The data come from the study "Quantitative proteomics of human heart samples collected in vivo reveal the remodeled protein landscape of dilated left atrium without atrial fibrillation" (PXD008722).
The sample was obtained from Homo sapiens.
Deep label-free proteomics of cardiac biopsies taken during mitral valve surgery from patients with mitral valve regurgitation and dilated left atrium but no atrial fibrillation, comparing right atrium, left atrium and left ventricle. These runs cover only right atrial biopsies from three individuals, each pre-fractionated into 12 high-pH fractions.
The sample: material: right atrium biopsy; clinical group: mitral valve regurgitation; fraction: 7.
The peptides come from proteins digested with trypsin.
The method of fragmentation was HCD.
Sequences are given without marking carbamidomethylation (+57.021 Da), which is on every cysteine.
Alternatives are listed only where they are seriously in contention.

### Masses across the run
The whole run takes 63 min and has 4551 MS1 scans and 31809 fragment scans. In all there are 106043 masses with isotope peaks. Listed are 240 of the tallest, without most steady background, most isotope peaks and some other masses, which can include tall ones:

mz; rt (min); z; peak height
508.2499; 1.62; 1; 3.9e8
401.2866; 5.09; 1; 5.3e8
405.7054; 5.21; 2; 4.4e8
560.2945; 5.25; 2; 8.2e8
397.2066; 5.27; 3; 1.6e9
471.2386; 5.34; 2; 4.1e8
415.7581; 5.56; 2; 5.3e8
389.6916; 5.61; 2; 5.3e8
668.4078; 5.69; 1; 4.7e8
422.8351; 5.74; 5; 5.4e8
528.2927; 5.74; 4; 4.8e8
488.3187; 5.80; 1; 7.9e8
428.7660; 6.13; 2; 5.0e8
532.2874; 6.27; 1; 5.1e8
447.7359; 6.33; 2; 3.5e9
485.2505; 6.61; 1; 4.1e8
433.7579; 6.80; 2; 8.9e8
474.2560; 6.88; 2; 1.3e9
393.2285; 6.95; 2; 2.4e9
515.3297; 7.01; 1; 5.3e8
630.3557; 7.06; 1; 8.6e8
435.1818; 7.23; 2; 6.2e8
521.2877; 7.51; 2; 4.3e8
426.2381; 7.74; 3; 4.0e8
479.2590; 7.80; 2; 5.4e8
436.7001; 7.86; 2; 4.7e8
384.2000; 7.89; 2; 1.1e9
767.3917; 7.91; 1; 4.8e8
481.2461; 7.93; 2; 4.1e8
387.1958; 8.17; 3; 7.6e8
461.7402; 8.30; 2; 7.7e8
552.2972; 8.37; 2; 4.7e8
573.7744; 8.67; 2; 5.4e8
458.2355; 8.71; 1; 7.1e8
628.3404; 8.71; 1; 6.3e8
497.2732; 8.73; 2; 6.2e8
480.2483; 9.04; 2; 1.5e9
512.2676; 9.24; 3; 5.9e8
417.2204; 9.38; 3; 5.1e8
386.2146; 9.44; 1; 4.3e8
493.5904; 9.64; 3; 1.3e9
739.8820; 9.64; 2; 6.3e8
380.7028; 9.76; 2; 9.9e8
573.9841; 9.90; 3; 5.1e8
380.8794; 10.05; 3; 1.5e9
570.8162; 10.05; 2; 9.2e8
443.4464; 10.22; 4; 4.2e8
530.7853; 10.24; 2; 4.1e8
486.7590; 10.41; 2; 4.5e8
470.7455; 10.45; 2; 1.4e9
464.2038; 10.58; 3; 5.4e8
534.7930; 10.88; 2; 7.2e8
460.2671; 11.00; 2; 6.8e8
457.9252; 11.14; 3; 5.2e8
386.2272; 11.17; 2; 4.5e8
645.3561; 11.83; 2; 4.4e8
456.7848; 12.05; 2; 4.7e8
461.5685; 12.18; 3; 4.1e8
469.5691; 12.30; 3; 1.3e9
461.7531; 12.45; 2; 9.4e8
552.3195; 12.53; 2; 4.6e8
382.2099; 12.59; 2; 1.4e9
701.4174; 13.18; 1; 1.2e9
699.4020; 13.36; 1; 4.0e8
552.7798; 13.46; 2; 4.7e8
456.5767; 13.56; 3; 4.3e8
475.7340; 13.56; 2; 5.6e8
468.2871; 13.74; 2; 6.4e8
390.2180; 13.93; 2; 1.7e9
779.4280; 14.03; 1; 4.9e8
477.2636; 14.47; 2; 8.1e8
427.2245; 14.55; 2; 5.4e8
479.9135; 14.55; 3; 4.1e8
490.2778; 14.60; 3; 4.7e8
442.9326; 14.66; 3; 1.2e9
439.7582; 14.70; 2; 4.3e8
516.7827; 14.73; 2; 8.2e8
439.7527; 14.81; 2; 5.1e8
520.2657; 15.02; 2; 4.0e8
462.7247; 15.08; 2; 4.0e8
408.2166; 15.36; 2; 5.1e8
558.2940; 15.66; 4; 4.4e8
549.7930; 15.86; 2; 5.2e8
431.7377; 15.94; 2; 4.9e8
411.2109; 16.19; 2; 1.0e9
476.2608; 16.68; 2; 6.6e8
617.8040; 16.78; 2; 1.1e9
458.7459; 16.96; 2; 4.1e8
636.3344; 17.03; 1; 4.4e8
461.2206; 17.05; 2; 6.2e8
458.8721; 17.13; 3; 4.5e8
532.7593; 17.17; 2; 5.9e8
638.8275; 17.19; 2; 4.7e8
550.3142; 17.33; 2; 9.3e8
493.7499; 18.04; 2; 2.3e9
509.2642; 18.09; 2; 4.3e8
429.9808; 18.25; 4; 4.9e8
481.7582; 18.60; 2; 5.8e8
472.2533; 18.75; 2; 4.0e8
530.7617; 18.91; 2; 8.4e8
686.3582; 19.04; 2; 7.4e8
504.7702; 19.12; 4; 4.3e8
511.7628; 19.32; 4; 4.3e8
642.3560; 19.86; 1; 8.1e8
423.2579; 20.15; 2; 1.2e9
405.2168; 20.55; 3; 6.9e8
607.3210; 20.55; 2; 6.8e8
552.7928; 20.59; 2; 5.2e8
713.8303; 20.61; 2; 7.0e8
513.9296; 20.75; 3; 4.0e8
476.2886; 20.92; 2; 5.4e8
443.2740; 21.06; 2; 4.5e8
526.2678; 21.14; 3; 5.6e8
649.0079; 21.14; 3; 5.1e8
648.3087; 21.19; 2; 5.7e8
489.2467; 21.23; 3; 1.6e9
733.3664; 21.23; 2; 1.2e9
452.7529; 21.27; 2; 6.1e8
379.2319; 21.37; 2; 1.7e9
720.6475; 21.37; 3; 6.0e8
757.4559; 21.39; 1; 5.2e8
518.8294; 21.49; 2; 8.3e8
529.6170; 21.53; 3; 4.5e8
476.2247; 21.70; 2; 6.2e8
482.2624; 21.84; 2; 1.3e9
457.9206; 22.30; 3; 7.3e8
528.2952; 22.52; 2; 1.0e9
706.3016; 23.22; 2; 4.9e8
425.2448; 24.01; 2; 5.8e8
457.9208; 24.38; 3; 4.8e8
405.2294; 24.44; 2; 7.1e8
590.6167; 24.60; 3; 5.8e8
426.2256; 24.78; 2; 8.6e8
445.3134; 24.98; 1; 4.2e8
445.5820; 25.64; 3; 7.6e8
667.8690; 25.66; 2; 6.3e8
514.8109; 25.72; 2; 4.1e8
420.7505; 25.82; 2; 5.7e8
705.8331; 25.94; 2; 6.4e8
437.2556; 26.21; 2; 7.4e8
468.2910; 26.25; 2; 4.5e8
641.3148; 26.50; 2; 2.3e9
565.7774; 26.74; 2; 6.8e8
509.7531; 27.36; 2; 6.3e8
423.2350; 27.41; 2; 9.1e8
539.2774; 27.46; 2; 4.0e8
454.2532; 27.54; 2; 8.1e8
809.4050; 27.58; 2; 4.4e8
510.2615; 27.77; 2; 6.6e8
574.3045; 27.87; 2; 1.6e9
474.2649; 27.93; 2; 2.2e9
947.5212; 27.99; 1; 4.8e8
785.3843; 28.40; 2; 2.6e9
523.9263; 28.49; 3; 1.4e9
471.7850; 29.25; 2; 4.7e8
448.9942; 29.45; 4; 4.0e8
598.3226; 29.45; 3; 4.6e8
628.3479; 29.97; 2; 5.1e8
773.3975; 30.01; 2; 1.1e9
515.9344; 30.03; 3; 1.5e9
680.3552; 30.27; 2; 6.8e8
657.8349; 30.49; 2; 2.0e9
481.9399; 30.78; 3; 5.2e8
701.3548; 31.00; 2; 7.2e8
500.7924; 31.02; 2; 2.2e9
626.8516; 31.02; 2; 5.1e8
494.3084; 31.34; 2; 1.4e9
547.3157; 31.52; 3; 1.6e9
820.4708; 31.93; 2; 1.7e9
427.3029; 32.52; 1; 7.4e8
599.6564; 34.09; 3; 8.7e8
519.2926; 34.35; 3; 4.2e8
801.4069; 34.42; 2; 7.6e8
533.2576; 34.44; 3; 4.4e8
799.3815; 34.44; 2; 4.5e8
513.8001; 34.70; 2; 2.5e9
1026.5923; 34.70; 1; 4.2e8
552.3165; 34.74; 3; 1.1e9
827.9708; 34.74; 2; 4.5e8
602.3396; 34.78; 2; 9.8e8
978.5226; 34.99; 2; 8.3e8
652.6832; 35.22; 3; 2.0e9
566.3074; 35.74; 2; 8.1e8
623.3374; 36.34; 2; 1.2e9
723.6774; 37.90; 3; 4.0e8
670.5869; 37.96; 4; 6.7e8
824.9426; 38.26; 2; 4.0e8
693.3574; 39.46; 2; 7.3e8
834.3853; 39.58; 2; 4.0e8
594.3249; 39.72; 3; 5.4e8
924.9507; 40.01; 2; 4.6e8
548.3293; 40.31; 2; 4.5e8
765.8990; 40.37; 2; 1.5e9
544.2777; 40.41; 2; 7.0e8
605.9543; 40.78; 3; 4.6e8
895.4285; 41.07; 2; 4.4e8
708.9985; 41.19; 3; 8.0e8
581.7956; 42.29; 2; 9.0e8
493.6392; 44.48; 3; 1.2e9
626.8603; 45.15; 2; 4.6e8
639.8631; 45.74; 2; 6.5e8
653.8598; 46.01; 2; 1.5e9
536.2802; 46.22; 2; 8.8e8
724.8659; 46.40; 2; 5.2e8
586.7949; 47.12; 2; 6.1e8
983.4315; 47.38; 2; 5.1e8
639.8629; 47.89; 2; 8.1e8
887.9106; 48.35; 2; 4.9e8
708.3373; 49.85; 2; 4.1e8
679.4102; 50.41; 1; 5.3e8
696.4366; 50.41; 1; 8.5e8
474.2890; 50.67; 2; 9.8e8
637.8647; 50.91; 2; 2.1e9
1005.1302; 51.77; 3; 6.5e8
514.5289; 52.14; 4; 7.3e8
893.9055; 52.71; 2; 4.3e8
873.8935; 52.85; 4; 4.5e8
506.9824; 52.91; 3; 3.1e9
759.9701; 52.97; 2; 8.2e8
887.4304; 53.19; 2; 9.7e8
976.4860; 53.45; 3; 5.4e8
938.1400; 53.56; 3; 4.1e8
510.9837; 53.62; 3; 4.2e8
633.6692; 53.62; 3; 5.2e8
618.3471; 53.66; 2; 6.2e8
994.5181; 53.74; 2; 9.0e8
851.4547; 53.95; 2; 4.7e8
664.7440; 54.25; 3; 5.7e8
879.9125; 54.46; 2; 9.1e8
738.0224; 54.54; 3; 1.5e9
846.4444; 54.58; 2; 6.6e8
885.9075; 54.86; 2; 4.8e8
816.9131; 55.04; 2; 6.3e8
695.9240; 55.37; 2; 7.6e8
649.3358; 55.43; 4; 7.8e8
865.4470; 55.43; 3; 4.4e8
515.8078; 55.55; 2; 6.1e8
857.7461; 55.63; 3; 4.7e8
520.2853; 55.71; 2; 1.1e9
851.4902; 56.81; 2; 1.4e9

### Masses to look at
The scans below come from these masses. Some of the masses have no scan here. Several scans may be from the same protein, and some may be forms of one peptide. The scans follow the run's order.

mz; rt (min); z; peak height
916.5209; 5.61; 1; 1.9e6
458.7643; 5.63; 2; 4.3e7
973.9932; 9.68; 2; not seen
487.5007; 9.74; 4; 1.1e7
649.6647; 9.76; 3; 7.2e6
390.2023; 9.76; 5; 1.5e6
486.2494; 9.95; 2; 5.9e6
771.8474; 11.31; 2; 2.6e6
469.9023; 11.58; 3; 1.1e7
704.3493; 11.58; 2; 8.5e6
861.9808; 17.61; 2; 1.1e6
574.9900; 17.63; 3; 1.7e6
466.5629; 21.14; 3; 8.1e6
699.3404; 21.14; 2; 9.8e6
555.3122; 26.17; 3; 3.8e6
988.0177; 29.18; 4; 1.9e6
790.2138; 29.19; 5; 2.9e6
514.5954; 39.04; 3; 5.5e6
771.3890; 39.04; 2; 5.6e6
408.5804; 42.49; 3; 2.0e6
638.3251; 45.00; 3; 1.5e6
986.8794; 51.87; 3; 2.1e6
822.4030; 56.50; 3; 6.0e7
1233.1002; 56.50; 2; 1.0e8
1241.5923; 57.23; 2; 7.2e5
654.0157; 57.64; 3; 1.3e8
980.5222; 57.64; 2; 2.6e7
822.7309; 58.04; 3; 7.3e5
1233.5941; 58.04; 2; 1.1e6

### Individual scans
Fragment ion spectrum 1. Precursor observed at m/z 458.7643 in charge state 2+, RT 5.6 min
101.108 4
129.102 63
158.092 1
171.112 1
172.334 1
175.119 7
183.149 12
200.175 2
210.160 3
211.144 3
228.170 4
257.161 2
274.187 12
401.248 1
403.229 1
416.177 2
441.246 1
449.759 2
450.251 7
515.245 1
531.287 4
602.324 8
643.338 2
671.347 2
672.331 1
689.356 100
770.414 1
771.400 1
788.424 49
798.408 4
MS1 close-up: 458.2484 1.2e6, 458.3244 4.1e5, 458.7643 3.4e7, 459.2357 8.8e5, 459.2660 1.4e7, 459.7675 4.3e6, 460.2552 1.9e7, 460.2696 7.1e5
Labelled peaks:
- 175.12: y1
- 274.19: y2
- 403.23: y3
- 531.29: y4
- 602.32: y5
- 689.36: y6
- 788.42: y7
- 228.17: b2
- 643.34: b6
- 158.09: y1-NH3
- 257.16: y2-NH3
- 671.35: y6-H2O
- 672.33: y6-NH3
- 770.41: y7-H2O
- 771.40: y7-NH3
- 210.16: b2-H2O
- 211.14: b2-NH3
- 101.11: a1
- 200.18: a2
- 449.76: precursor-H2O²⁺
- 450.25: precursor-NH3²⁺
- 416.18: internal-SAQE
Sequence: KVSAQEVR [firm]
Protein: Ezrin (EZR, P15311)

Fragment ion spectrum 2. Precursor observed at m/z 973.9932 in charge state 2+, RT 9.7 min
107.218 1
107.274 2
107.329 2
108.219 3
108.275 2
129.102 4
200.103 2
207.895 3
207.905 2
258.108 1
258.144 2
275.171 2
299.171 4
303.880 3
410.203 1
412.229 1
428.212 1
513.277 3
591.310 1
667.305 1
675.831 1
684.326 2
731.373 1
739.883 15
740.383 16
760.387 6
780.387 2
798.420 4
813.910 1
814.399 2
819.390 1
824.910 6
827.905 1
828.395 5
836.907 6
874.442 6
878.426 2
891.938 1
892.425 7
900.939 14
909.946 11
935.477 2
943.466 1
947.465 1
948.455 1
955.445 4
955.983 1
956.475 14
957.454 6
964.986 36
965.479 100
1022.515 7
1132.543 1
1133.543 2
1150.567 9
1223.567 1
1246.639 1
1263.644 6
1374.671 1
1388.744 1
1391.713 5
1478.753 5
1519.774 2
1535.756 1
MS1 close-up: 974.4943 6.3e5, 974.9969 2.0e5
Labelled peaks:
- 275.17: y2
- 412.23: y3
- 513.28: y4
- 798.42: y6
- 935.48: y7
- 1022.52: y8
- 1150.57: y9
- 1263.64: y10
- 1391.71: y11
- 1519.77: y12
- 760.39: y12²⁺
- 824.91: y13²⁺
- 874.44: y14²⁺
- 200.10: b2
- 299.17: b3
- 428.21: b4
- 684.33: b6
- 1535.76: b13
- 836.91: b14²⁺
- 900.94: b15²⁺
- 129.10: y1-H2O
- 258.14: y2-NH3
- 1133.54: y9-NH3
- 1374.67: y11-NH3
- 410.20: b4-H2O
- 667.31: b6-NH3
- 780.39: b7-NH3
- 1132.54: b10-NH3
- 827.91: b14-H2O²⁺
- 828.40: b14-NH3²⁺
- 891.94: b15-H2O²⁺
- 892.43: b15-NH3²⁺
- 964.99: precursor-H2O²⁺
- 965.48: precursor-NH3²⁺
- 258.11: internal-EQ
Sequence: QAVEQQIQSHRETHQK [firm]
Protein: Kinesin-1 heavy chain (KIF5B, P33176)

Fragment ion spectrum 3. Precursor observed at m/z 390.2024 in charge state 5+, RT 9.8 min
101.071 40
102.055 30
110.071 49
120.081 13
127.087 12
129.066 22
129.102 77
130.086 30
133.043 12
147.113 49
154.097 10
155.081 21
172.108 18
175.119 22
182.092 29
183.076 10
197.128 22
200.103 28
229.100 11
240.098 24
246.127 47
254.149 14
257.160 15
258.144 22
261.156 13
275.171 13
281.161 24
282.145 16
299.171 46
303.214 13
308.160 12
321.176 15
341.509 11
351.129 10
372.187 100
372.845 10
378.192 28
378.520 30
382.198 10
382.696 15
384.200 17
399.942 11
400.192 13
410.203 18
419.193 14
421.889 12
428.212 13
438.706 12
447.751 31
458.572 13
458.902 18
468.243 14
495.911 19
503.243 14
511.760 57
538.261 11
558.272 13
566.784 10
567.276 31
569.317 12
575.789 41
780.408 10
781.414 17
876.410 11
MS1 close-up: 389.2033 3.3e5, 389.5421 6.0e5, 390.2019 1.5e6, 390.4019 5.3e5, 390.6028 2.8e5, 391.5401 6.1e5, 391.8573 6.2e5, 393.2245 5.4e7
The same neutral mass as scan 2, in a different charge state and at about the same time. The peaks in common include that scan's b2, b3, b4 and y2.
Labelled peaks:
- 147.11: y1
- 275.17: y2
- 468.24: y7²⁺
- 511.76: y8²⁺
- 341.51: y8³⁺
- 575.79: y9²⁺
- 421.89: y10³⁺
- 200.10: b2
- 299.17: b3
- 428.21: b4
- 558.27: b14³⁺
- 129.10: y1-H2O
- 130.09: y1-NH3
- 257.16: y2-H2O
- 258.14: y2-NH3
- 780.41: y6-H2O
- 503.24: y8-NH3²⁺
- 566.78: y9-H2O²⁺
- 567.28: y9-NH3²⁺
- 182.09: b2-H2O
- 183.08: b2-NH3
- 281.16: b3-H2O
- 282.15: b3-NH3
- 410.20: b4-H2O
- 538.26: b5-H2O
- 101.07: a1
- 172.11: a2
- 102.06: Imm-E
- 110.07: Imm-H
Sequence: QAVEQQIQSHRETHQK [firm]
Protein: Kinesin-1 heavy chain (KIF5B, P33176)

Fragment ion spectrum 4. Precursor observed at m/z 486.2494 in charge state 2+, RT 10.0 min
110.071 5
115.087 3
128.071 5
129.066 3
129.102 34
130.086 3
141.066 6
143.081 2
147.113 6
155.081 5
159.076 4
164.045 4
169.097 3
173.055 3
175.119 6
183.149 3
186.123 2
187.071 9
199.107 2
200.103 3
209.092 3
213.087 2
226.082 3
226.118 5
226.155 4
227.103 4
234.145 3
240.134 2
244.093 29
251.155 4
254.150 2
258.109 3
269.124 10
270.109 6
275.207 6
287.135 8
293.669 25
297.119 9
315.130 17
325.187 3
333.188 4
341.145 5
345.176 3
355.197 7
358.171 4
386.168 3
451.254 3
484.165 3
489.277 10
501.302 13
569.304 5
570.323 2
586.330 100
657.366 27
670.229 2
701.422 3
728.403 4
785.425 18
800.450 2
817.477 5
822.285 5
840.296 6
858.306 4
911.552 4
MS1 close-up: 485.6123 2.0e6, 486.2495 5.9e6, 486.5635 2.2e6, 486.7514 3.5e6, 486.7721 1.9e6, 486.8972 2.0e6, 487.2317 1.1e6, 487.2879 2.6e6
Labelled peaks:
- 175.12: y1
- 333.19: y3
- 489.28: y5
- 586.33: y6
- 293.67: y6²⁺
- 657.37: y7
- 728.40: y8
- 785.43: y9
- 187.07: b2
- 244.09: b3
- 315.13: b4
- 386.17: b5
- 569.30: y6-NH3
- 226.08: b3-H2O
- 297.12: b4-H2O
- 159.08: a2
- 287.14: a4
- 358.17: a5
- 115.09: internal-AA-CO
- 129.07: internal-GA
- 143.08: internal-AA
- 155.08: internal-PG
- 169.10: internal-AP
- 173.06: internal-DG
- 200.10: internal-GAA
- 226.12: internal-APG
- 240.13: internal-AAP
- 254.15: internal-PGV
- 325.19: internal-APGV
Sequence: ADGAAPGVASR [firm]
Protein: EH domain-binding protein 1-like protein 1 (EHBP1L1, Q8N3D4)

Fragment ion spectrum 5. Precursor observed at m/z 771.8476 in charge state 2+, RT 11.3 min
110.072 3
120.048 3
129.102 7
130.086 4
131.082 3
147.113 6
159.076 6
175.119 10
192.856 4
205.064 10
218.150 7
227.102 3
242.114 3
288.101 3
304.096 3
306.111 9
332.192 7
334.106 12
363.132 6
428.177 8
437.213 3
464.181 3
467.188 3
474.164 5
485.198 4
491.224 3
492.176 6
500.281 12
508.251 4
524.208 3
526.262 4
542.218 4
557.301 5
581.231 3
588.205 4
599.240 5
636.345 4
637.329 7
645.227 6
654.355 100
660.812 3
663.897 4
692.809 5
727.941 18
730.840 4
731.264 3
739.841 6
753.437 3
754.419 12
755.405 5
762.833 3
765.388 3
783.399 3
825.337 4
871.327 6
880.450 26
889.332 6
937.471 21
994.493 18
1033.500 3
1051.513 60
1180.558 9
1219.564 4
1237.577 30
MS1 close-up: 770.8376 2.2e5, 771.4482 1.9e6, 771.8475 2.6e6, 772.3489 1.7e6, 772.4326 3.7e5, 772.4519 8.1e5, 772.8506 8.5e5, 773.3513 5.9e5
Labelled peaks:
- 147.11: y1
- 218.15: y2
- 332.19: y3
- 500.28: y5
- 557.30: y6
- 654.36: y7
- 783.40: y8
- 880.45: y9
- 937.47: y10
- 994.49: y11
- 1051.51: y12
- 526.26: y12²⁺
- 1180.56: y13
- 1237.58: y14
- 692.81: y15²⁺
- 159.08: b2
- 306.11: b3
- 363.13: b4
- 492.18: b5
- 889.33: b10
- 129.10: y1-H2O
- 130.09: y1-NH3
- 637.33: y7-NH3
- 765.39: y8-H2O
- 1033.50: y12-H2O
- 1219.56: y14-H2O
- 660.81: y15-CH4SO²⁺
- 242.11: b3-CH4SO
- 288.10: b3-H2O
- 428.18: b5-CH4SO
- 474.16: b5-H2O
- 485.20: b6-CH4SO
- 542.22: b7-CH4SO
- 588.21: b7-H2O
- 599.24: b8-CH4SO
- 645.23: b8-H2O
- 825.34: b10-CH4SO
- 871.33: b10-H2O
- 131.08: a2
- 464.18: a5
- 739.84: precursor-CH4SO²⁺
- 762.83: precursor-H2O²⁺
- 205.06: internal-M[Oxidation]G
- 227.10: internal-PE
- 334.11: internal-M[Oxidation]GE
- 437.21: internal-PGPAN
- 508.25: internal-PGPANA
Sequence: SAM[Oxidation]GEGGGPEPGPANAK [firm]
Protein: Amyloid beta precursor protein binding family B member 1 (APBB1, O00213)

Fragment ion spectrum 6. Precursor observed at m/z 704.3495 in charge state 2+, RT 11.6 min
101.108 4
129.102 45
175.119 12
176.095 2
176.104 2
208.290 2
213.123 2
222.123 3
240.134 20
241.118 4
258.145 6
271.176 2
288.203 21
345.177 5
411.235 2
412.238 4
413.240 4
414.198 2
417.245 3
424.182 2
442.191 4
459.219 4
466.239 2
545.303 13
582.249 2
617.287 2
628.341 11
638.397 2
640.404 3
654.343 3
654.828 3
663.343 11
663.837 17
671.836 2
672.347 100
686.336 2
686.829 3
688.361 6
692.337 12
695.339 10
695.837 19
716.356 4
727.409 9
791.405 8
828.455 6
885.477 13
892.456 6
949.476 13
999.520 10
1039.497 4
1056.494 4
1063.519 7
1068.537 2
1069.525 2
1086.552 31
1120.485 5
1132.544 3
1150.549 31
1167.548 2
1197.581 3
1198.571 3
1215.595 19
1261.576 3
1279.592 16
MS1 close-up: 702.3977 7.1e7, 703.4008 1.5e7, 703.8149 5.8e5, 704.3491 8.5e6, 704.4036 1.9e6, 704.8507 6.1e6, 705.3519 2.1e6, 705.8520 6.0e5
Labelled peaks:
- 175.12: y1
- 288.20: y2
- 417.25: y3
- 545.30: y5
- 692.34: y6
- 791.41: y7
- 892.46: y8
- 949.48: y9
- 1063.52: y10
- 1150.55: y11
- 1279.59: y12
- 258.15: b2
- 345.18: b3
- 459.22: b4
- 617.29: b6
- 716.36: b7
- 1120.49: b11
- 271.18: y2-NH3
- 628.34: y6-CH4SO
- 727.41: y7-CH4SO
- 828.46: y8-CH4SO
- 885.48: y9-CH4SO
- 466.24: y9-H2O²⁺
- 999.52: y10-CH4SO
- 1086.55: y11-CH4SO
- 1132.54: y11-H2O
- 1215.60: y12-CH4SO
- 1261.58: y12-H2O
- 240.13: b2-H2O
- 241.12: b2-NH3
- 442.19: b4-NH3
- 1056.49: b11-CH4SO
- 101.11: a1
- 688.36: a7
- 672.35: precursor-CH4SO²⁺
- 695.34: precursor-H2O²⁺
- 695.84: precursor-NH3²⁺
Sequence: KESNGTVM[Oxidation]GAELR [firm]
Protein: Myosin light chain 4 (MYL4, P12829)

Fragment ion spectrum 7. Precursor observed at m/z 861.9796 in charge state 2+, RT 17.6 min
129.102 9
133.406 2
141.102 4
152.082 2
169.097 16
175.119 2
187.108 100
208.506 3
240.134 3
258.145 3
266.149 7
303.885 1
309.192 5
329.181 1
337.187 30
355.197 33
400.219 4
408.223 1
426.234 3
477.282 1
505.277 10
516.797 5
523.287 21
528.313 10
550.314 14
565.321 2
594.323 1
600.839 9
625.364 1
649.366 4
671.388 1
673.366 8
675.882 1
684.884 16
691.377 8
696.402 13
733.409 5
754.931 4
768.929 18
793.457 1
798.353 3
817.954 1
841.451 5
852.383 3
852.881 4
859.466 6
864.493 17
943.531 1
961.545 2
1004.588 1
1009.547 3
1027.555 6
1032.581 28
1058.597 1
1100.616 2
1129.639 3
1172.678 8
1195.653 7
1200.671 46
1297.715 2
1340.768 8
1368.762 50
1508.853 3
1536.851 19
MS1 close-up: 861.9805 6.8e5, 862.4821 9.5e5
Labelled peaks:
- 187.11: y2
- 355.20: y4
- 426.23: y5
- 523.29: y6
- 594.32: y7
- 691.38: y8
- 859.47: y10
- 1027.56: y12
- 1195.65: y14
- 258.15: b2
- 329.18: b3
- 400.22: b4
- 528.31: b5
- 625.36: b6
- 696.40: b7
- 793.46: b8
- 864.49: b9
- 961.55: b10
- 1032.58: b11
- 516.80: b11²⁺
- 1129.64: b12
- 565.32: b12²⁺
- 1200.67: b13
- 600.84: b13²⁺
- 1297.72: b14
- 649.37: b14²⁺
- 1368.76: b15
- 684.88: b15²⁺
- 733.41: b16²⁺
- 1536.85: b17
- 768.93: b17²⁺
- 169.10: y2-H2O
- 337.19: y4-H2O
- 240.13: b2-H2O
- 943.53: b10-H2O
- 675.88: b15-H2O²⁺
- 1004.59: a11
- 1172.68: a13
- 1340.77: a15
- 1508.85: a17
- 266.15: internal-PAP
- 505.28: internal-PAPAPA
Sequence: KEAAKPAPAPAPAPAPAPA [firm]
Protein: Myosin light chain 4 (MYL4, P12829)

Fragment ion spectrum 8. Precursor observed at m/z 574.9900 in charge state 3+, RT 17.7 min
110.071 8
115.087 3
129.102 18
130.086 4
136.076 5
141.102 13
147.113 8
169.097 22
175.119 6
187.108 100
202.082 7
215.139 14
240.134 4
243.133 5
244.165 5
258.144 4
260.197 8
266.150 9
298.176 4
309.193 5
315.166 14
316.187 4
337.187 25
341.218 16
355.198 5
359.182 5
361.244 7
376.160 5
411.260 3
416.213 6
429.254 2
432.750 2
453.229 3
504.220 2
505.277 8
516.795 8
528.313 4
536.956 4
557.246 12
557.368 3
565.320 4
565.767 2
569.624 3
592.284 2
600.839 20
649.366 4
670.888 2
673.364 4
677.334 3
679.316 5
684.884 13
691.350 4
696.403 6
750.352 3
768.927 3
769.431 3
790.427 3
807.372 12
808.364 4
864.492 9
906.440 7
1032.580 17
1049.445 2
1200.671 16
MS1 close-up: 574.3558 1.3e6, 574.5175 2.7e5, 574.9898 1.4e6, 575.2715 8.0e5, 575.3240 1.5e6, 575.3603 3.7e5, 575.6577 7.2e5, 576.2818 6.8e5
The same neutral mass as scan 7, at another charge and at about the same time. Recurring here: that scan's b12²⁺, b13, b13²⁺, b14²⁺, b15²⁺, b17²⁺, y2 and y4.
Labelled peaks:
- 187.11: y2
- 355.20: y4
- 258.14: b2
- 528.31: b5
- 696.40: b7
- 864.49: b9
- 432.75: b9²⁺
- 1032.58: b11
- 516.80: b11²⁺
- 565.32: b12²⁺
- 1200.67: b13
- 600.84: b13²⁺
- 649.37: b14²⁺
- 684.88: b15²⁺
- 768.93: b17²⁺
- 169.10: y2-H2O
- 337.19: y4-H2O
- 240.13: b2-H2O
- 266.15: internal-PAP
- 505.28: internal-PAPAPA
- 769.43: b17²⁺+i
Sequence: KEAAKPAPAPAPAPAPAPA [firm]
Protein: Myosin light chain 4 (MYL4, P12829)

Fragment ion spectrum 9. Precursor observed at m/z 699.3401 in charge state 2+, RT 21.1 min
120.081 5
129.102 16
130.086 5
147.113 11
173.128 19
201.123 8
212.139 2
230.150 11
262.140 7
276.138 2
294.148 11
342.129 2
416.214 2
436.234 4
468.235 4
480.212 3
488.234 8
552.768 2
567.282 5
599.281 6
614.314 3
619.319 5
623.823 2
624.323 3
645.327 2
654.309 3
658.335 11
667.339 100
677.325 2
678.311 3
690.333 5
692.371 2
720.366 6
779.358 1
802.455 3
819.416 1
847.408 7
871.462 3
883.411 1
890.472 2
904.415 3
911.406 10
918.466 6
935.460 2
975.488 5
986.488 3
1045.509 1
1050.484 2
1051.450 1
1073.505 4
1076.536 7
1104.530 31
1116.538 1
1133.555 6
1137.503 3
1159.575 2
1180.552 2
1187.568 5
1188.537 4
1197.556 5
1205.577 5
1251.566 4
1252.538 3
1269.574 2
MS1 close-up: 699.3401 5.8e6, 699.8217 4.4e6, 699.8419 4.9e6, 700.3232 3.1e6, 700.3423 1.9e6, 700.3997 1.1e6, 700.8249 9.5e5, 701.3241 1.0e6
Labelled peaks:
- 147.11: y1
- 294.15: y2
- 480.21: y4
- 678.31: y6
- 779.36: y7
- 935.46: y8
- 468.24: y8²⁺
- 1050.48: y9
- 1197.56: y10
- 599.28: y10²⁺
- 201.12: b2
- 619.32: b5
- 720.37: b6
- 918.47: b8
- 975.49: b9
- 1104.53: b10
- 552.77: b10²⁺
- 1251.57: b11
- 129.10: y1-H2O
- 130.09: y1-NH3
- 230.15: y2-CH4SO
- 276.14: y2-H2O
- 416.21: y4-CH4SO
- 614.31: y6-CH4SO
- 871.46: y8-CH4SO
- 436.23: y8-CH4SO²⁺
- 986.49: y9-CH4SO
- 1133.56: y10-CH4SO
- 567.28: y10-CH4SO²⁺
- 1187.57: b11-CH4SO
- 173.13: a2
- 692.37: a6
- 890.47: a8
- 1076.54: a10
- 667.34: precursor-CH4SO²⁺
- 690.33: precursor-H2O²⁺
- 120.08: Imm-F
Sequence: SLFDRTPTGEM[Oxidation]K [firm]
Protein: Myosin light chain 4 (MYL4, P12829)

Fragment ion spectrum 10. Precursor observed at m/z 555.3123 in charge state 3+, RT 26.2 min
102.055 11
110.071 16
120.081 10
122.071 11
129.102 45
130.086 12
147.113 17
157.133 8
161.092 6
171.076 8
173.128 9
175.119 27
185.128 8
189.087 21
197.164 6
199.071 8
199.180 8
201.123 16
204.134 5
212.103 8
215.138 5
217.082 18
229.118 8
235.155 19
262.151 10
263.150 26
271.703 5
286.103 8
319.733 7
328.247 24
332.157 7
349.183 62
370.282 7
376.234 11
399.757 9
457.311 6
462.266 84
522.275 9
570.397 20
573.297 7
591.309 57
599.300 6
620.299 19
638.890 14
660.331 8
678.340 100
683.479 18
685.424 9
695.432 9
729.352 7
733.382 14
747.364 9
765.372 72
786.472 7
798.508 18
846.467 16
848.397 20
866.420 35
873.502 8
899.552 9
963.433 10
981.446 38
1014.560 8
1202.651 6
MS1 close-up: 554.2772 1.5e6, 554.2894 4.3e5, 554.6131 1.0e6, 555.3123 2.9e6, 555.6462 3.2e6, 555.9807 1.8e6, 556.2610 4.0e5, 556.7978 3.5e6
Labelled peaks:
- 175.12: y1
- 262.15: y2
- 349.18: y3
- 462.27: y4
- 591.31: y5
- 678.34: y6
- 765.37: y7
- 866.42: y8
- 981.45: y9
- 129.10: b2²⁺
- 370.28: b3
- 457.31: b4
- 570.40: b5
- 683.48: b6
- 798.51: b7
- 399.76: b7²⁺
- 899.55: b8
- 1202.65: b11
- 332.16: y3-NH3
- 573.30: y5-H2O
- 660.33: y6-H2O
- 747.36: y7-H2O
- 963.43: y9-H2O
- 161.09: internal-TS-CO
- 171.08: internal-TS-H2O
- 173.13: internal-LS-CO
- 189.09: internal-TS
- 199.07: internal-DT-H2O
- 201.12: internal-LS
- 217.08: internal-DT
- 229.12: internal-LD
- 102.06: Imm-E
Sequence: KKLSLLDTSSEISSR [firm]
Protein: Isoform 6 of Titin (TTN, Q8WZ42-6)

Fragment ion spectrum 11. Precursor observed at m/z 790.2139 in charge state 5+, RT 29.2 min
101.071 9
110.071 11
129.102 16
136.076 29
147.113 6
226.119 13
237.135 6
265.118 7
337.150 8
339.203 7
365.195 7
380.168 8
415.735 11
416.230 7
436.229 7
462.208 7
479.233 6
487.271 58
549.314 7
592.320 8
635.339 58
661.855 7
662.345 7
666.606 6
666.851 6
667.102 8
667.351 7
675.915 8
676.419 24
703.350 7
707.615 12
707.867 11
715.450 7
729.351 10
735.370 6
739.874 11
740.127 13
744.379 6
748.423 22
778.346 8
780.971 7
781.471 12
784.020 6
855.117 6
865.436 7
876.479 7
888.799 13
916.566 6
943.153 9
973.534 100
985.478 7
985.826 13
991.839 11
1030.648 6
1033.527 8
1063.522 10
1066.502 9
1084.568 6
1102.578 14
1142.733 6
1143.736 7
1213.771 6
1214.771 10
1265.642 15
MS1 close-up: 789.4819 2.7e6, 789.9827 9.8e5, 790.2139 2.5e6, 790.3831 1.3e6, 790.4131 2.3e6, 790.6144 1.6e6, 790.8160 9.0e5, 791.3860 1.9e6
Labelled peaks:
- 147.11: y1
- 635.34: y5
- 748.42: y6
- 876.48: y7
- 973.53: y8
- 487.27: y8²⁺
- 1102.58: y9
- 1265.64: y10
- 1033.53: y27³⁺
- 380.17: b3
- 479.23: b4
- 592.32: b5
- 991.84: b26³⁺
- 129.10: y1-H2O
- 1084.57: y9-H2O
- 462.21: b4-NH3
- 415.74: b7-H2O²⁺
- 416.23: b7-NH3²⁺
- 549.31: b10-H2O²⁺
- 661.86: b12-NH3²⁺
- 101.07: a1
- 226.12: internal-QP
- 237.14: internal-HV
- 265.12: internal-TY
- 339.20: internal-PQL
- 110.07: Imm-H
- 136.08: Imm-Y
Sequence: QNHVLKQPAVSHPGHRPDKEPNLTYEPQLPYVEK as its M+1 isotope [good]
Protein: Tight junction protein 1 (TJP1, Q07157)

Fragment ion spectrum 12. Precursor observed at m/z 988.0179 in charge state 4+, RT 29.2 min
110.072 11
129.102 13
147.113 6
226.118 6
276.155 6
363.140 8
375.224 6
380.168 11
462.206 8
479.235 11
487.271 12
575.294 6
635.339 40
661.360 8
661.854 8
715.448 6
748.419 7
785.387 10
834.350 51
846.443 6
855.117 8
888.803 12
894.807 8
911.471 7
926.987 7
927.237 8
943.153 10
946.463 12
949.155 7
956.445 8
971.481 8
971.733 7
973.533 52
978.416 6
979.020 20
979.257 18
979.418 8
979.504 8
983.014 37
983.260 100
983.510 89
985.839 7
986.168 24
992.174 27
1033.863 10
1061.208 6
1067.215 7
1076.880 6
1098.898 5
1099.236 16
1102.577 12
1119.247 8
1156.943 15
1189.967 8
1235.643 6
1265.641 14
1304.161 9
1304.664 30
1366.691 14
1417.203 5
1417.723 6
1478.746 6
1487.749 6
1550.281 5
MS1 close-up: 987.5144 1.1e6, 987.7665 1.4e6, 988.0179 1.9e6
Labelled peaks:
- 147.11: y1
- 276.16: y2
- 375.22: y3
- 635.34: y5
- 748.42: y6
- 973.53: y8
- 487.27: y8²⁺
- 1102.58: y9
- 1265.64: y10
- 1366.69: y11
- 1304.16: y22²⁺
- 380.17: b3
- 479.24: b4
- 129.10: y1-H2O
- 363.14: b3-NH3
- 462.21: b4-NH3
- 575.29: b5-NH3
- 661.36: b12-H2O²⁺
- 661.85: b12-NH3²⁺
- 1478.75: b26-NH3²⁺
- 983.01: precursor-NH3⁴⁺
- 110.07: Imm-H
- 983.26: precursor-NH3⁴⁺+i
- 983.51: precursor-NH3⁴⁺+2i
- 1304.66: y22²⁺+i
Sequence: QNHVLKQPAVSHPGHRPDKEPNLTYEPQLPYVEK as its M+3 isotope [fair] or QNHVLKQPAVSHPGHRPDKEPN[Deamidated]LTYEPQLPYVEK as its M+2 isotope [speculative]
Deamidation and a 13C precursor both add about 1 Da.
Protein: Tight junction protein 1 (TJP1, Q07157)

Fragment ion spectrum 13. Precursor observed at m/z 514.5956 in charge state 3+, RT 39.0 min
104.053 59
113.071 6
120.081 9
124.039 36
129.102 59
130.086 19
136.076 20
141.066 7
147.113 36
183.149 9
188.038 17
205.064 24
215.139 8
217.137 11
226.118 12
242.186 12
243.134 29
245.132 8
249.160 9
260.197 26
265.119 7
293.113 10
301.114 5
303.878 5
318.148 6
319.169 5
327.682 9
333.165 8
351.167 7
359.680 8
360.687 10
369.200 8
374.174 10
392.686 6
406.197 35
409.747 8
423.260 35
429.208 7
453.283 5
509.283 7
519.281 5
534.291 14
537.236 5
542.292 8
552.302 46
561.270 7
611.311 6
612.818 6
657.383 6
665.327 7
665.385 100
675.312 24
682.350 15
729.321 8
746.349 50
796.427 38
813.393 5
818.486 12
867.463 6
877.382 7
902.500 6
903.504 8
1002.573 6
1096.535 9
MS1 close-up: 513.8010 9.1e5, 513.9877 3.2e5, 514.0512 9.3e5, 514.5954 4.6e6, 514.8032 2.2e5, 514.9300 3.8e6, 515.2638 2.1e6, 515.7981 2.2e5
Labelled peaks:
- 147.11: y1
- 260.20: y2
- 423.26: y3
- 552.30: y4
- 665.39: y5
- 796.43: y6
- 867.46: y7
- 1096.54: y9
- 612.82: y10²⁺
- 205.06: b2
- 318.15: b3
- 561.27: b5
- 675.31: b6
- 746.35: b7
- 877.38: b8
- 129.10: y1-H2O
- 130.09: y1-NH3
- 242.19: y2-H2O
- 534.29: y4-H2O
- 141.07: b2-CH4SO
- 611.31: b6-CH4SO
- 682.35: b7-CH4SO
- 729.32: b7-NH3
- 813.39: b8-CH4SO
- 215.14: internal-LE-CO
- 217.14: internal-ML-CO
- 243.13: internal-LE
- 245.13: internal-ML
- 265.12: internal-EY-CO
- 293.11: internal-EY
- 301.11: internal-DNA
- 374.17: internal-MLE
- 406.20: internal-LEY
- 429.21: internal-KDNA
- 519.28: internal-LEYL
- 537.24: internal-MLEY
- 104.05: Imm-M
- 136.08: Imm-Y
Sequence: GM[Oxidation]LKDNAMLEYLK [firm]
Protein: Ezrin (EZR, P15311)

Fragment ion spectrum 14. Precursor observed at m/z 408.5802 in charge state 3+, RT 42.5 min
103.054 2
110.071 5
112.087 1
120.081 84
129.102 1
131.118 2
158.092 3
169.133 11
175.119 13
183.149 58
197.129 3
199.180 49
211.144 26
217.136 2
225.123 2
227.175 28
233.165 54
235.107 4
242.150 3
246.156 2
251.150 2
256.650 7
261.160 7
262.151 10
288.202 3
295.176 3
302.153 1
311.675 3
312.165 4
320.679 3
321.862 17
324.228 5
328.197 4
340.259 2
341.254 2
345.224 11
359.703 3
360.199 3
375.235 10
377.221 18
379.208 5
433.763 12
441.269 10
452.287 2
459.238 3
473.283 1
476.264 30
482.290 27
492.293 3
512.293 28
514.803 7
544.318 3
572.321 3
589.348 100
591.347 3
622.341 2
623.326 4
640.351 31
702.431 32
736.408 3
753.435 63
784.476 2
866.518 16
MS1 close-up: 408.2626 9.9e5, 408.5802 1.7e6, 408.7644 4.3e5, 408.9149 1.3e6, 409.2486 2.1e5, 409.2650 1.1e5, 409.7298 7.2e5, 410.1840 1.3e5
Labelled peaks:
- 175.12: y1
- 262.15: y2
- 375.24: y3
- 512.29: y4
- 256.65: y4²⁺
- 640.35: y5
- 320.68: y5²⁺
- 753.44: y6
- 377.22: y6²⁺
- 866.52: y7
- 433.76: y7²⁺
- 482.29: y8²⁺
- 321.86: y8³⁺
- 261.16: b2
- 158.09: y1-NH3
- 622.34: y5-H2O
- 623.33: y5-NH3
- 311.68: y5-H2O²⁺
- 312.17: y5-NH3²⁺
- 736.41: y6-NH3
- 473.28: b8-NH3²⁺
- 233.17: a2
- 183.15: internal-LP-CO
- 199.18: internal-IL-CO
- 211.14: internal-LP
- 227.18: internal-IL
- 242.15: internal-LQ
- 251.15: internal-HI
- 324.23: internal-LPI
- 379.21: internal-LQH
- 452.29: internal-PILQ
- 492.29: internal-ILQH
- 589.35: internal-PILQH
- 702.43: internal-PILQHI
- 110.07: Imm-H
- 112.09: Imm-R-NH3
- 120.08: Imm-F
Sequence: FLPILQHISR [firm]
Protein: Myosin light chain 4 (MYL4, P12829)

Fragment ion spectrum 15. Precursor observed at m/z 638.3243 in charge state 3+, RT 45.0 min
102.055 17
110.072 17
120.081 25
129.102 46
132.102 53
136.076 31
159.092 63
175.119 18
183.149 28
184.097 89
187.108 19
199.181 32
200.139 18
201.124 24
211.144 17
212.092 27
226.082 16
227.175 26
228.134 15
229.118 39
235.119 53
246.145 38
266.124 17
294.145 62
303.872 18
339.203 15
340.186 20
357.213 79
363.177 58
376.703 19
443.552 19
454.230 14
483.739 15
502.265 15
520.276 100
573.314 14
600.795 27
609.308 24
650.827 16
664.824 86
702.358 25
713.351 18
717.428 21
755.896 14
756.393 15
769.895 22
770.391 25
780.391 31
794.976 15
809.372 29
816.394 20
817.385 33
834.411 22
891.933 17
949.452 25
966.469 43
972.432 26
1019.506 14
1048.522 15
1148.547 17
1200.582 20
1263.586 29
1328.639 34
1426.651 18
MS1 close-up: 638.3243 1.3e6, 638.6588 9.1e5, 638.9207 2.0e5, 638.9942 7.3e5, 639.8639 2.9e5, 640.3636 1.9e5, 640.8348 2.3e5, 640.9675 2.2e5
Labelled peaks:
- 132.10: y1
- 246.15: y2
- 357.21: b2
- 520.28: b3
- 780.39: b5
- 966.47: b6
- 483.74: b6²⁺
- 1200.58: b8
- 600.80: b8²⁺
- 1328.64: b9
- 664.82: b9²⁺
- 713.35: b10²⁺
- 769.90: b11²⁺
- 834.41: b12²⁺
- 228.13: y2-H2O
- 229.12: y2-NH3
- 339.20: b2-H2O
- 340.19: b2-NH3
- 502.27: b3-H2O
- 949.45: b6-NH3
- 183.15: internal-PI-CO
- 211.14: internal-PI
- 235.12: internal-PH
- 266.12: internal-HQ
- 363.18: internal-PHQ
- 454.23: internal-PIEN
- 573.31: internal-PHQPI
- 702.36: internal-PHQPIE
- 809.37: internal-PYWPHQ
- 102.06: Imm-E
- 110.07: Imm-H
- 136.08: Imm-Y
- 159.09: Imm-W
- 770.39: b11²⁺+i
Sequence: KK[Succinyl]YPYWPHQPIENL [good]
Protein: ATP synthase peripheral stalk subunit d, mitochondrial (ATP5PD, O75947)

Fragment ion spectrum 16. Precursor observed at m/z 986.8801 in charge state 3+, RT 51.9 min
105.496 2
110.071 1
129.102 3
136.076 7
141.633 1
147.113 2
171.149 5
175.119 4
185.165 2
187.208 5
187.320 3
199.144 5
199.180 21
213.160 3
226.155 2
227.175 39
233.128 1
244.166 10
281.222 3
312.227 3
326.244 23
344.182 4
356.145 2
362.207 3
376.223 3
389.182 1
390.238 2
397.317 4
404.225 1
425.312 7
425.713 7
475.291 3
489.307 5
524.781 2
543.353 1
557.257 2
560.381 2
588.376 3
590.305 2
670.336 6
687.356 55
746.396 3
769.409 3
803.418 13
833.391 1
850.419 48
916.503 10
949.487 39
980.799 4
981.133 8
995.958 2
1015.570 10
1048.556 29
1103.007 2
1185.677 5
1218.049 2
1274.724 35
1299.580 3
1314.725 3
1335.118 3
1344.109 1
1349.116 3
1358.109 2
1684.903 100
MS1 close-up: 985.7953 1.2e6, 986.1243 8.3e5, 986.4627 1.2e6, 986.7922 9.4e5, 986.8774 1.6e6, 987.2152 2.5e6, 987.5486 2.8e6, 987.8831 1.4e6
Labelled peaks: none made
Sequence: no confident match

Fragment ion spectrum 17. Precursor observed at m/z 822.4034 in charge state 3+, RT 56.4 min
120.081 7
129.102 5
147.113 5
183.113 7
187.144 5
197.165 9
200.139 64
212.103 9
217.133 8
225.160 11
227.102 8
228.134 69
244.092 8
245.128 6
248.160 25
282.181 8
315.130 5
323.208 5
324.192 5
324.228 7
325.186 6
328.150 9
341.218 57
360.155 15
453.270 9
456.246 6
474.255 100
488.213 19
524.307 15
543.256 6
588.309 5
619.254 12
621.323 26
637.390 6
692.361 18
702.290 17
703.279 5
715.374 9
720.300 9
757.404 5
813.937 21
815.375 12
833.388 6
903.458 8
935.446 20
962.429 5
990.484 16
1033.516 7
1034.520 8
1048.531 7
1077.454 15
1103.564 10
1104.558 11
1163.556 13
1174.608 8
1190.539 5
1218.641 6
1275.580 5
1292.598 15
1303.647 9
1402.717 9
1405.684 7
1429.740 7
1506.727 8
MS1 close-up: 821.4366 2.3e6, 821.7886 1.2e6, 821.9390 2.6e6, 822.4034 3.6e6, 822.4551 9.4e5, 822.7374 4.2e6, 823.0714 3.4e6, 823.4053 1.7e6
Labelled peaks:
- 147.11: y1
- 248.16: y2
- 474.26: y4
- 621.32: y5
- 692.36: y6
- 935.45: y8
- 1048.53: y9
- 1163.56: y10
- 1292.60: y11
- 1405.68: y12
- 1506.73: y13
- 228.13: b2
- 341.22: b3
- 129.10: y1-H2O
- 456.25: y4-H2O
- 1275.58: y11-NH3
- 323.21: b3-H2O
- 324.19: b3-NH3
- 200.14: a2
- 217.13: internal-PF-CO
- 227.10: internal-PE
- 244.09: internal-DQ
- 245.13: internal-PF
- 315.13: internal-NEA
- 324.23: internal-LIP
- 328.15: internal-PET
- 360.16: internal-PFD
- 488.21: internal-PFDQ
- 619.25: internal-PFDQM
- 720.30: internal-PFDQMT
- 120.08: Imm-F
Sequence: NLIPFDQMTIEDLNEAFPETK [firm]
Protein: ATP synthase peripheral stalk subunit d, mitochondrial (ATP5PD, O75947)

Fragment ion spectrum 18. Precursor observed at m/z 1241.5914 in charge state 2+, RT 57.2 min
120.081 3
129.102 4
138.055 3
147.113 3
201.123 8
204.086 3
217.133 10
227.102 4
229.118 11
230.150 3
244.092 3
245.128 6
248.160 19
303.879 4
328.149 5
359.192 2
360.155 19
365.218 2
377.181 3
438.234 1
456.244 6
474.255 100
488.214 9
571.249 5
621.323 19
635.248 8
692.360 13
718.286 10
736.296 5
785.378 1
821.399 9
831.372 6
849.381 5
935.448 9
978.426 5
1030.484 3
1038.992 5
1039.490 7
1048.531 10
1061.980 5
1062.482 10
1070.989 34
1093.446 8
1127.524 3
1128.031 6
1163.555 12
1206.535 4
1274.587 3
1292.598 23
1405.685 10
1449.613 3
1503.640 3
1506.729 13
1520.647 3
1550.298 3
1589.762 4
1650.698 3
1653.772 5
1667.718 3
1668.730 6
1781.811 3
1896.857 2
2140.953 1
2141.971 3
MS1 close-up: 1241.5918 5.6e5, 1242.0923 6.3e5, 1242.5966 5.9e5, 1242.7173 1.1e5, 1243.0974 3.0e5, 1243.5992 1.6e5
Compared with scan 17, the neutral mass is about 16.98 Da heavier. Recurring here: scan 17's y5, y6, y8, y9, y10, y11, y12 and y13.
Labelled peaks:
- 147.11: y1
- 248.16: y2
- 474.26: y4
- 621.32: y5
- 692.36: y6
- 821.40: y7
- 935.45: y8
- 1048.53: y9
- 1163.56: y10
- 1292.60: y11
- 1405.69: y12
- 1506.73: y13
- 1653.77: y14
- 1781.81: y15
- 1896.86: y16
- 2140.95: y18
- 1070.99: y18²⁺
- 1127.52: y19²⁺
- 229.12: b2
- 129.10: y1-H2O
- 230.15: y2-H2O
- 359.19: y3-H2O
- 456.24: y4-H2O
- 1274.59: y11-H2O
- 1589.76: y14-CH4SO
- 1038.99: y18-CH4SO²⁺
- 1061.98: y18-H2O²⁺
- 1062.48: y18-NH3²⁺
- 201.12: a2
- 217.13: internal-PF-CO
- 227.10: internal-PE
- 244.09: internal-DQ
- 245.13: internal-PF
- 328.15: internal-PET
- 360.16: internal-PFD
- 488.21: internal-PFDQ
- 635.25: internal-PFDQM[Oxidation]
- 736.30: internal-PFDQM[Oxidation]T
- 120.08: Imm-F
- 1039.49: y18-CH4SO²⁺+i
- 1128.03: y19²⁺+i
- 2141.97: y18+i
Sequence: N[Deamidated]LIPFDQM[Oxidation]TIEDLNEAFPETK [firm]
Protein: ATP synthase peripheral stalk subunit d, mitochondrial (ATP5PD, O75947)

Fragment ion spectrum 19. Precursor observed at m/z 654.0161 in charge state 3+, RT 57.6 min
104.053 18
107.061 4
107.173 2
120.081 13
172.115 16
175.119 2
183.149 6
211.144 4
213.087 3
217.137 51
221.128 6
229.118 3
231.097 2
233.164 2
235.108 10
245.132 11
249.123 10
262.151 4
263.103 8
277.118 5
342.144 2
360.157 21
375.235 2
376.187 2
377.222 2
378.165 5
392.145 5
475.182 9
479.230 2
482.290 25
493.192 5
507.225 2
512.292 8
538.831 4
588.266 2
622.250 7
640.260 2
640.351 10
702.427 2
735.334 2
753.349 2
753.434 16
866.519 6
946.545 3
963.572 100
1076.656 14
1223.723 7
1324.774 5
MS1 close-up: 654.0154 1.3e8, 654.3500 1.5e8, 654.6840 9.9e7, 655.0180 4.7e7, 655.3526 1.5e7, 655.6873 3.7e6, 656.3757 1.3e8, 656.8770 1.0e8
Relative to scan 14, this peptide measures about 736.31 Da heavier. The peaks in common include that scan's y2, y3, y4, y5, y6, y6²⁺, y7 and y8²⁺.
Labelled peaks:
- 175.12: y1
- 262.15: y2
- 375.24: y3
- 512.29: y4
- 640.35: y5
- 753.43: y6
- 377.22: y6²⁺
- 866.52: y7
- 963.57: y8
- 482.29: y8²⁺
- 1076.66: y9
- 538.83: y9²⁺
- 1223.72: y10
- 1324.77: y11
- 245.13: b2
- 360.16: b3
- 507.23: b4
- 946.55: y8-NH3
- 342.14: b3-H2O
- 217.14: a2
- 479.23: a4
- 183.15: internal-LP-CO
- 211.14: internal-LP
- 213.09: internal-ET-H2O
- 221.13: internal-TF-CO
- 229.12: internal-LD
- 231.10: internal-ET
- 235.11: internal-DF-CO
- 249.12: internal-TF
- 263.10: internal-DF
- 277.12: internal-FE
- 376.19: internal-LDF
- 378.17: internal-FET
- 392.15: internal-DFE
- 493.19: internal-DFET
- 702.43: internal-PILQHI
- 104.05: Imm-M
- 120.08: Imm-F
Sequence: MLDFETFLPILQHISR [firm]
Protein: Myosin light chain 4 (MYL4, P12829)

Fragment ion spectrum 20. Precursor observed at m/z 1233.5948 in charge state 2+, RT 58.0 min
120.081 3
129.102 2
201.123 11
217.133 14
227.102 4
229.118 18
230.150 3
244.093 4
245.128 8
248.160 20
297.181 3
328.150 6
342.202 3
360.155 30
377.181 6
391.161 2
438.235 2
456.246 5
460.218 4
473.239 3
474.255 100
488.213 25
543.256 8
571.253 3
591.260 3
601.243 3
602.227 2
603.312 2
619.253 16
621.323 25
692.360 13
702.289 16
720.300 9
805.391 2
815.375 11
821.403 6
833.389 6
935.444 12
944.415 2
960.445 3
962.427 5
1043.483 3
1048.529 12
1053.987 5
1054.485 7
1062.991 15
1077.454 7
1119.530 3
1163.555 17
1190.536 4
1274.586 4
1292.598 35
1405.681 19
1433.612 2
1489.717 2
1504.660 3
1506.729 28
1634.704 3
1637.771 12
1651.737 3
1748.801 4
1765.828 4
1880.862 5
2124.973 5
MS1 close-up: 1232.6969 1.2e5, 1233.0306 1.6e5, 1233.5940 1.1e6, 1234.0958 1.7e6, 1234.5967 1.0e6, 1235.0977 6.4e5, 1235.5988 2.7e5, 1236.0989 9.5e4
Against scan 17, this peptide measures about 0.99 Da heavier. The peaks in common include scan 17's y5, y6, y8, y9, y10, y11, y12 and y13. Shifted by that mass: that scan's b2 to 229.12, b3 to 342.20.
Labelled peaks:
- 248.16: y2
- 474.26: y4
- 621.32: y5
- 692.36: y6
- 821.40: y7
- 935.44: y8
- 1048.53: y9
- 1163.56: y10
- 1292.60: y11
- 1405.68: y12
- 1506.73: y13
- 1637.77: y14
- 1765.83: y15
- 1880.86: y16
- 2124.97: y18
- 1062.99: y18²⁺
- 1119.53: y19²⁺
- 229.12: b2
- 342.20: b3
- 960.45: b8
- 129.10: y1-H2O
- 230.15: y2-H2O
- 456.25: y4-H2O
- 603.31: y5-H2O
- 1274.59: y11-H2O
- 1748.80: y15-NH3
- 1053.99: y18-H2O²⁺
- 1054.49: y18-NH3²⁺
- 1043.48: b9-H2O
- 201.12: a2
- 217.13: internal-PF-CO
- 227.10: internal-PE
- 244.09: internal-DQ
- 245.13: internal-PF
- 328.15: internal-PET
- 360.16: internal-PFD
- 391.16: internal-FDQ
- 473.24: internal-IPFD
- 488.21: internal-PFDQ
- 619.25: internal-PFDQM
- 720.30: internal-PFDQMT
- 120.08: Imm-F
Sequence: N[Deamidated]LIPFDQMTIEDLNEAFPETK [firm]
Protein: ATP synthase peripheral stalk subunit d, mitochondrial (ATP5PD, O75947)

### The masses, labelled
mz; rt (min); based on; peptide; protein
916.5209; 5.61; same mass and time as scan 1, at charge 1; KVSAQEVR; EZR
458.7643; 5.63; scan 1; KVSAQEVR; EZR
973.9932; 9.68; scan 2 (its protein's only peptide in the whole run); QAVEQQIQSHRETHQK; KIF5B (rests on one peptide)
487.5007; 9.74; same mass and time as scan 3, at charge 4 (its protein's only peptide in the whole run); QAVEQQIQSHRETHQK; KIF5B (rests on one peptide)
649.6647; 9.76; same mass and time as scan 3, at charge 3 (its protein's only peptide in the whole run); QAVEQQIQSHRETHQK; KIF5B (rests on one peptide)
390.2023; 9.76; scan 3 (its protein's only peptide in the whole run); QAVEQQIQSHRETHQK; KIF5B (rests on one peptide)
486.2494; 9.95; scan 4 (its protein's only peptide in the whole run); ADGAAPGVASR; EHBP1L1 (rests on one peptide)
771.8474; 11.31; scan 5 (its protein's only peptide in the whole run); SAM[Oxidation]GEGGGPEPGPANAK; APBB1 (rests on one peptide)
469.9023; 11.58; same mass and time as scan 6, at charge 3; KESNGTVM[Oxidation]GAELR; MYL4
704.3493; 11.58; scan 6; KESNGTVM[Oxidation]GAELR; MYL4
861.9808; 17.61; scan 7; KEAAKPAPAPAPAPAPAPA; MYL4
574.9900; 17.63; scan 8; KEAAKPAPAPAPAPAPAPA; MYL4
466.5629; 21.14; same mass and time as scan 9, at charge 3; SLFDRTPTGEM[Oxidation]K; MYL4
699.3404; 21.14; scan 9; SLFDRTPTGEM[Oxidation]K; MYL4
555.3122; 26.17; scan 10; KKLSLLDTSSEISSR; TTN
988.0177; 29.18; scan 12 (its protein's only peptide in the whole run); QNHVLKQPAVSHPGHRPDKEPNLTYEPQLPYVEK as its M+3 isotope (uncertain); TJP1 (rests on one peptide)
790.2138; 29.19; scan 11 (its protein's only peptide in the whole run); QNHVLKQPAVSHPGHRPDKEPNLTYEPQLPYVEK as its M+1 isotope; TJP1 (rests on one peptide)
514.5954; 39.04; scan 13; GM[Oxidation]LKDNAMLEYLK; EZR
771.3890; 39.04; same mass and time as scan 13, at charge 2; GM[Oxidation]LKDNAMLEYLK; EZR
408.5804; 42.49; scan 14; FLPILQHISR; MYL4
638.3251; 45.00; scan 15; KK[Succinyl]YPYWPHQPIENL; ATP5PD
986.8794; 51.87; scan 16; unlabelled; -
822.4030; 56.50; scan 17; NLIPFDQMTIEDLNEAFPETK; ATP5PD
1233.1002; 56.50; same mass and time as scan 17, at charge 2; NLIPFDQMTIEDLNEAFPETK; ATP5PD
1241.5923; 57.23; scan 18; N[Deamidated]LIPFDQM[Oxidation]TIEDLNEAFPETK; ATP5PD
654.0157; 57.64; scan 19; MLDFETFLPILQHISR; MYL4
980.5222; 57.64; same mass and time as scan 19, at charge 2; MLDFETFLPILQHISR; MYL4
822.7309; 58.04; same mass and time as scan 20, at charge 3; N[Deamidated]LIPFDQMTIEDLNEAFPETK; ATP5PD
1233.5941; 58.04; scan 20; N[Deamidated]LIPFDQMTIEDLNEAFPETK; ATP5PD

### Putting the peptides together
- Scans 1 and 13: 2 peptides of Ezrin (EZR, P15311). These scans cover residues 64-71 and 181-193 of its 586 residues.
- Scans 6, 7, 8, 9, 14 and 19: 5 peptides of Myosin light chain 4 (MYL4, P12829). These scans cover residues 10-28, 61-72, 110-125 and 144-156 of its 197 residues.
- Scans 15, 17, 18 and 20: 2 peptides of ATP synthase peripheral stalk subunit d, mitochondrial (ATP5PD, O75947). These scans cover residues 124-144 and 148-161 of its 161 residues.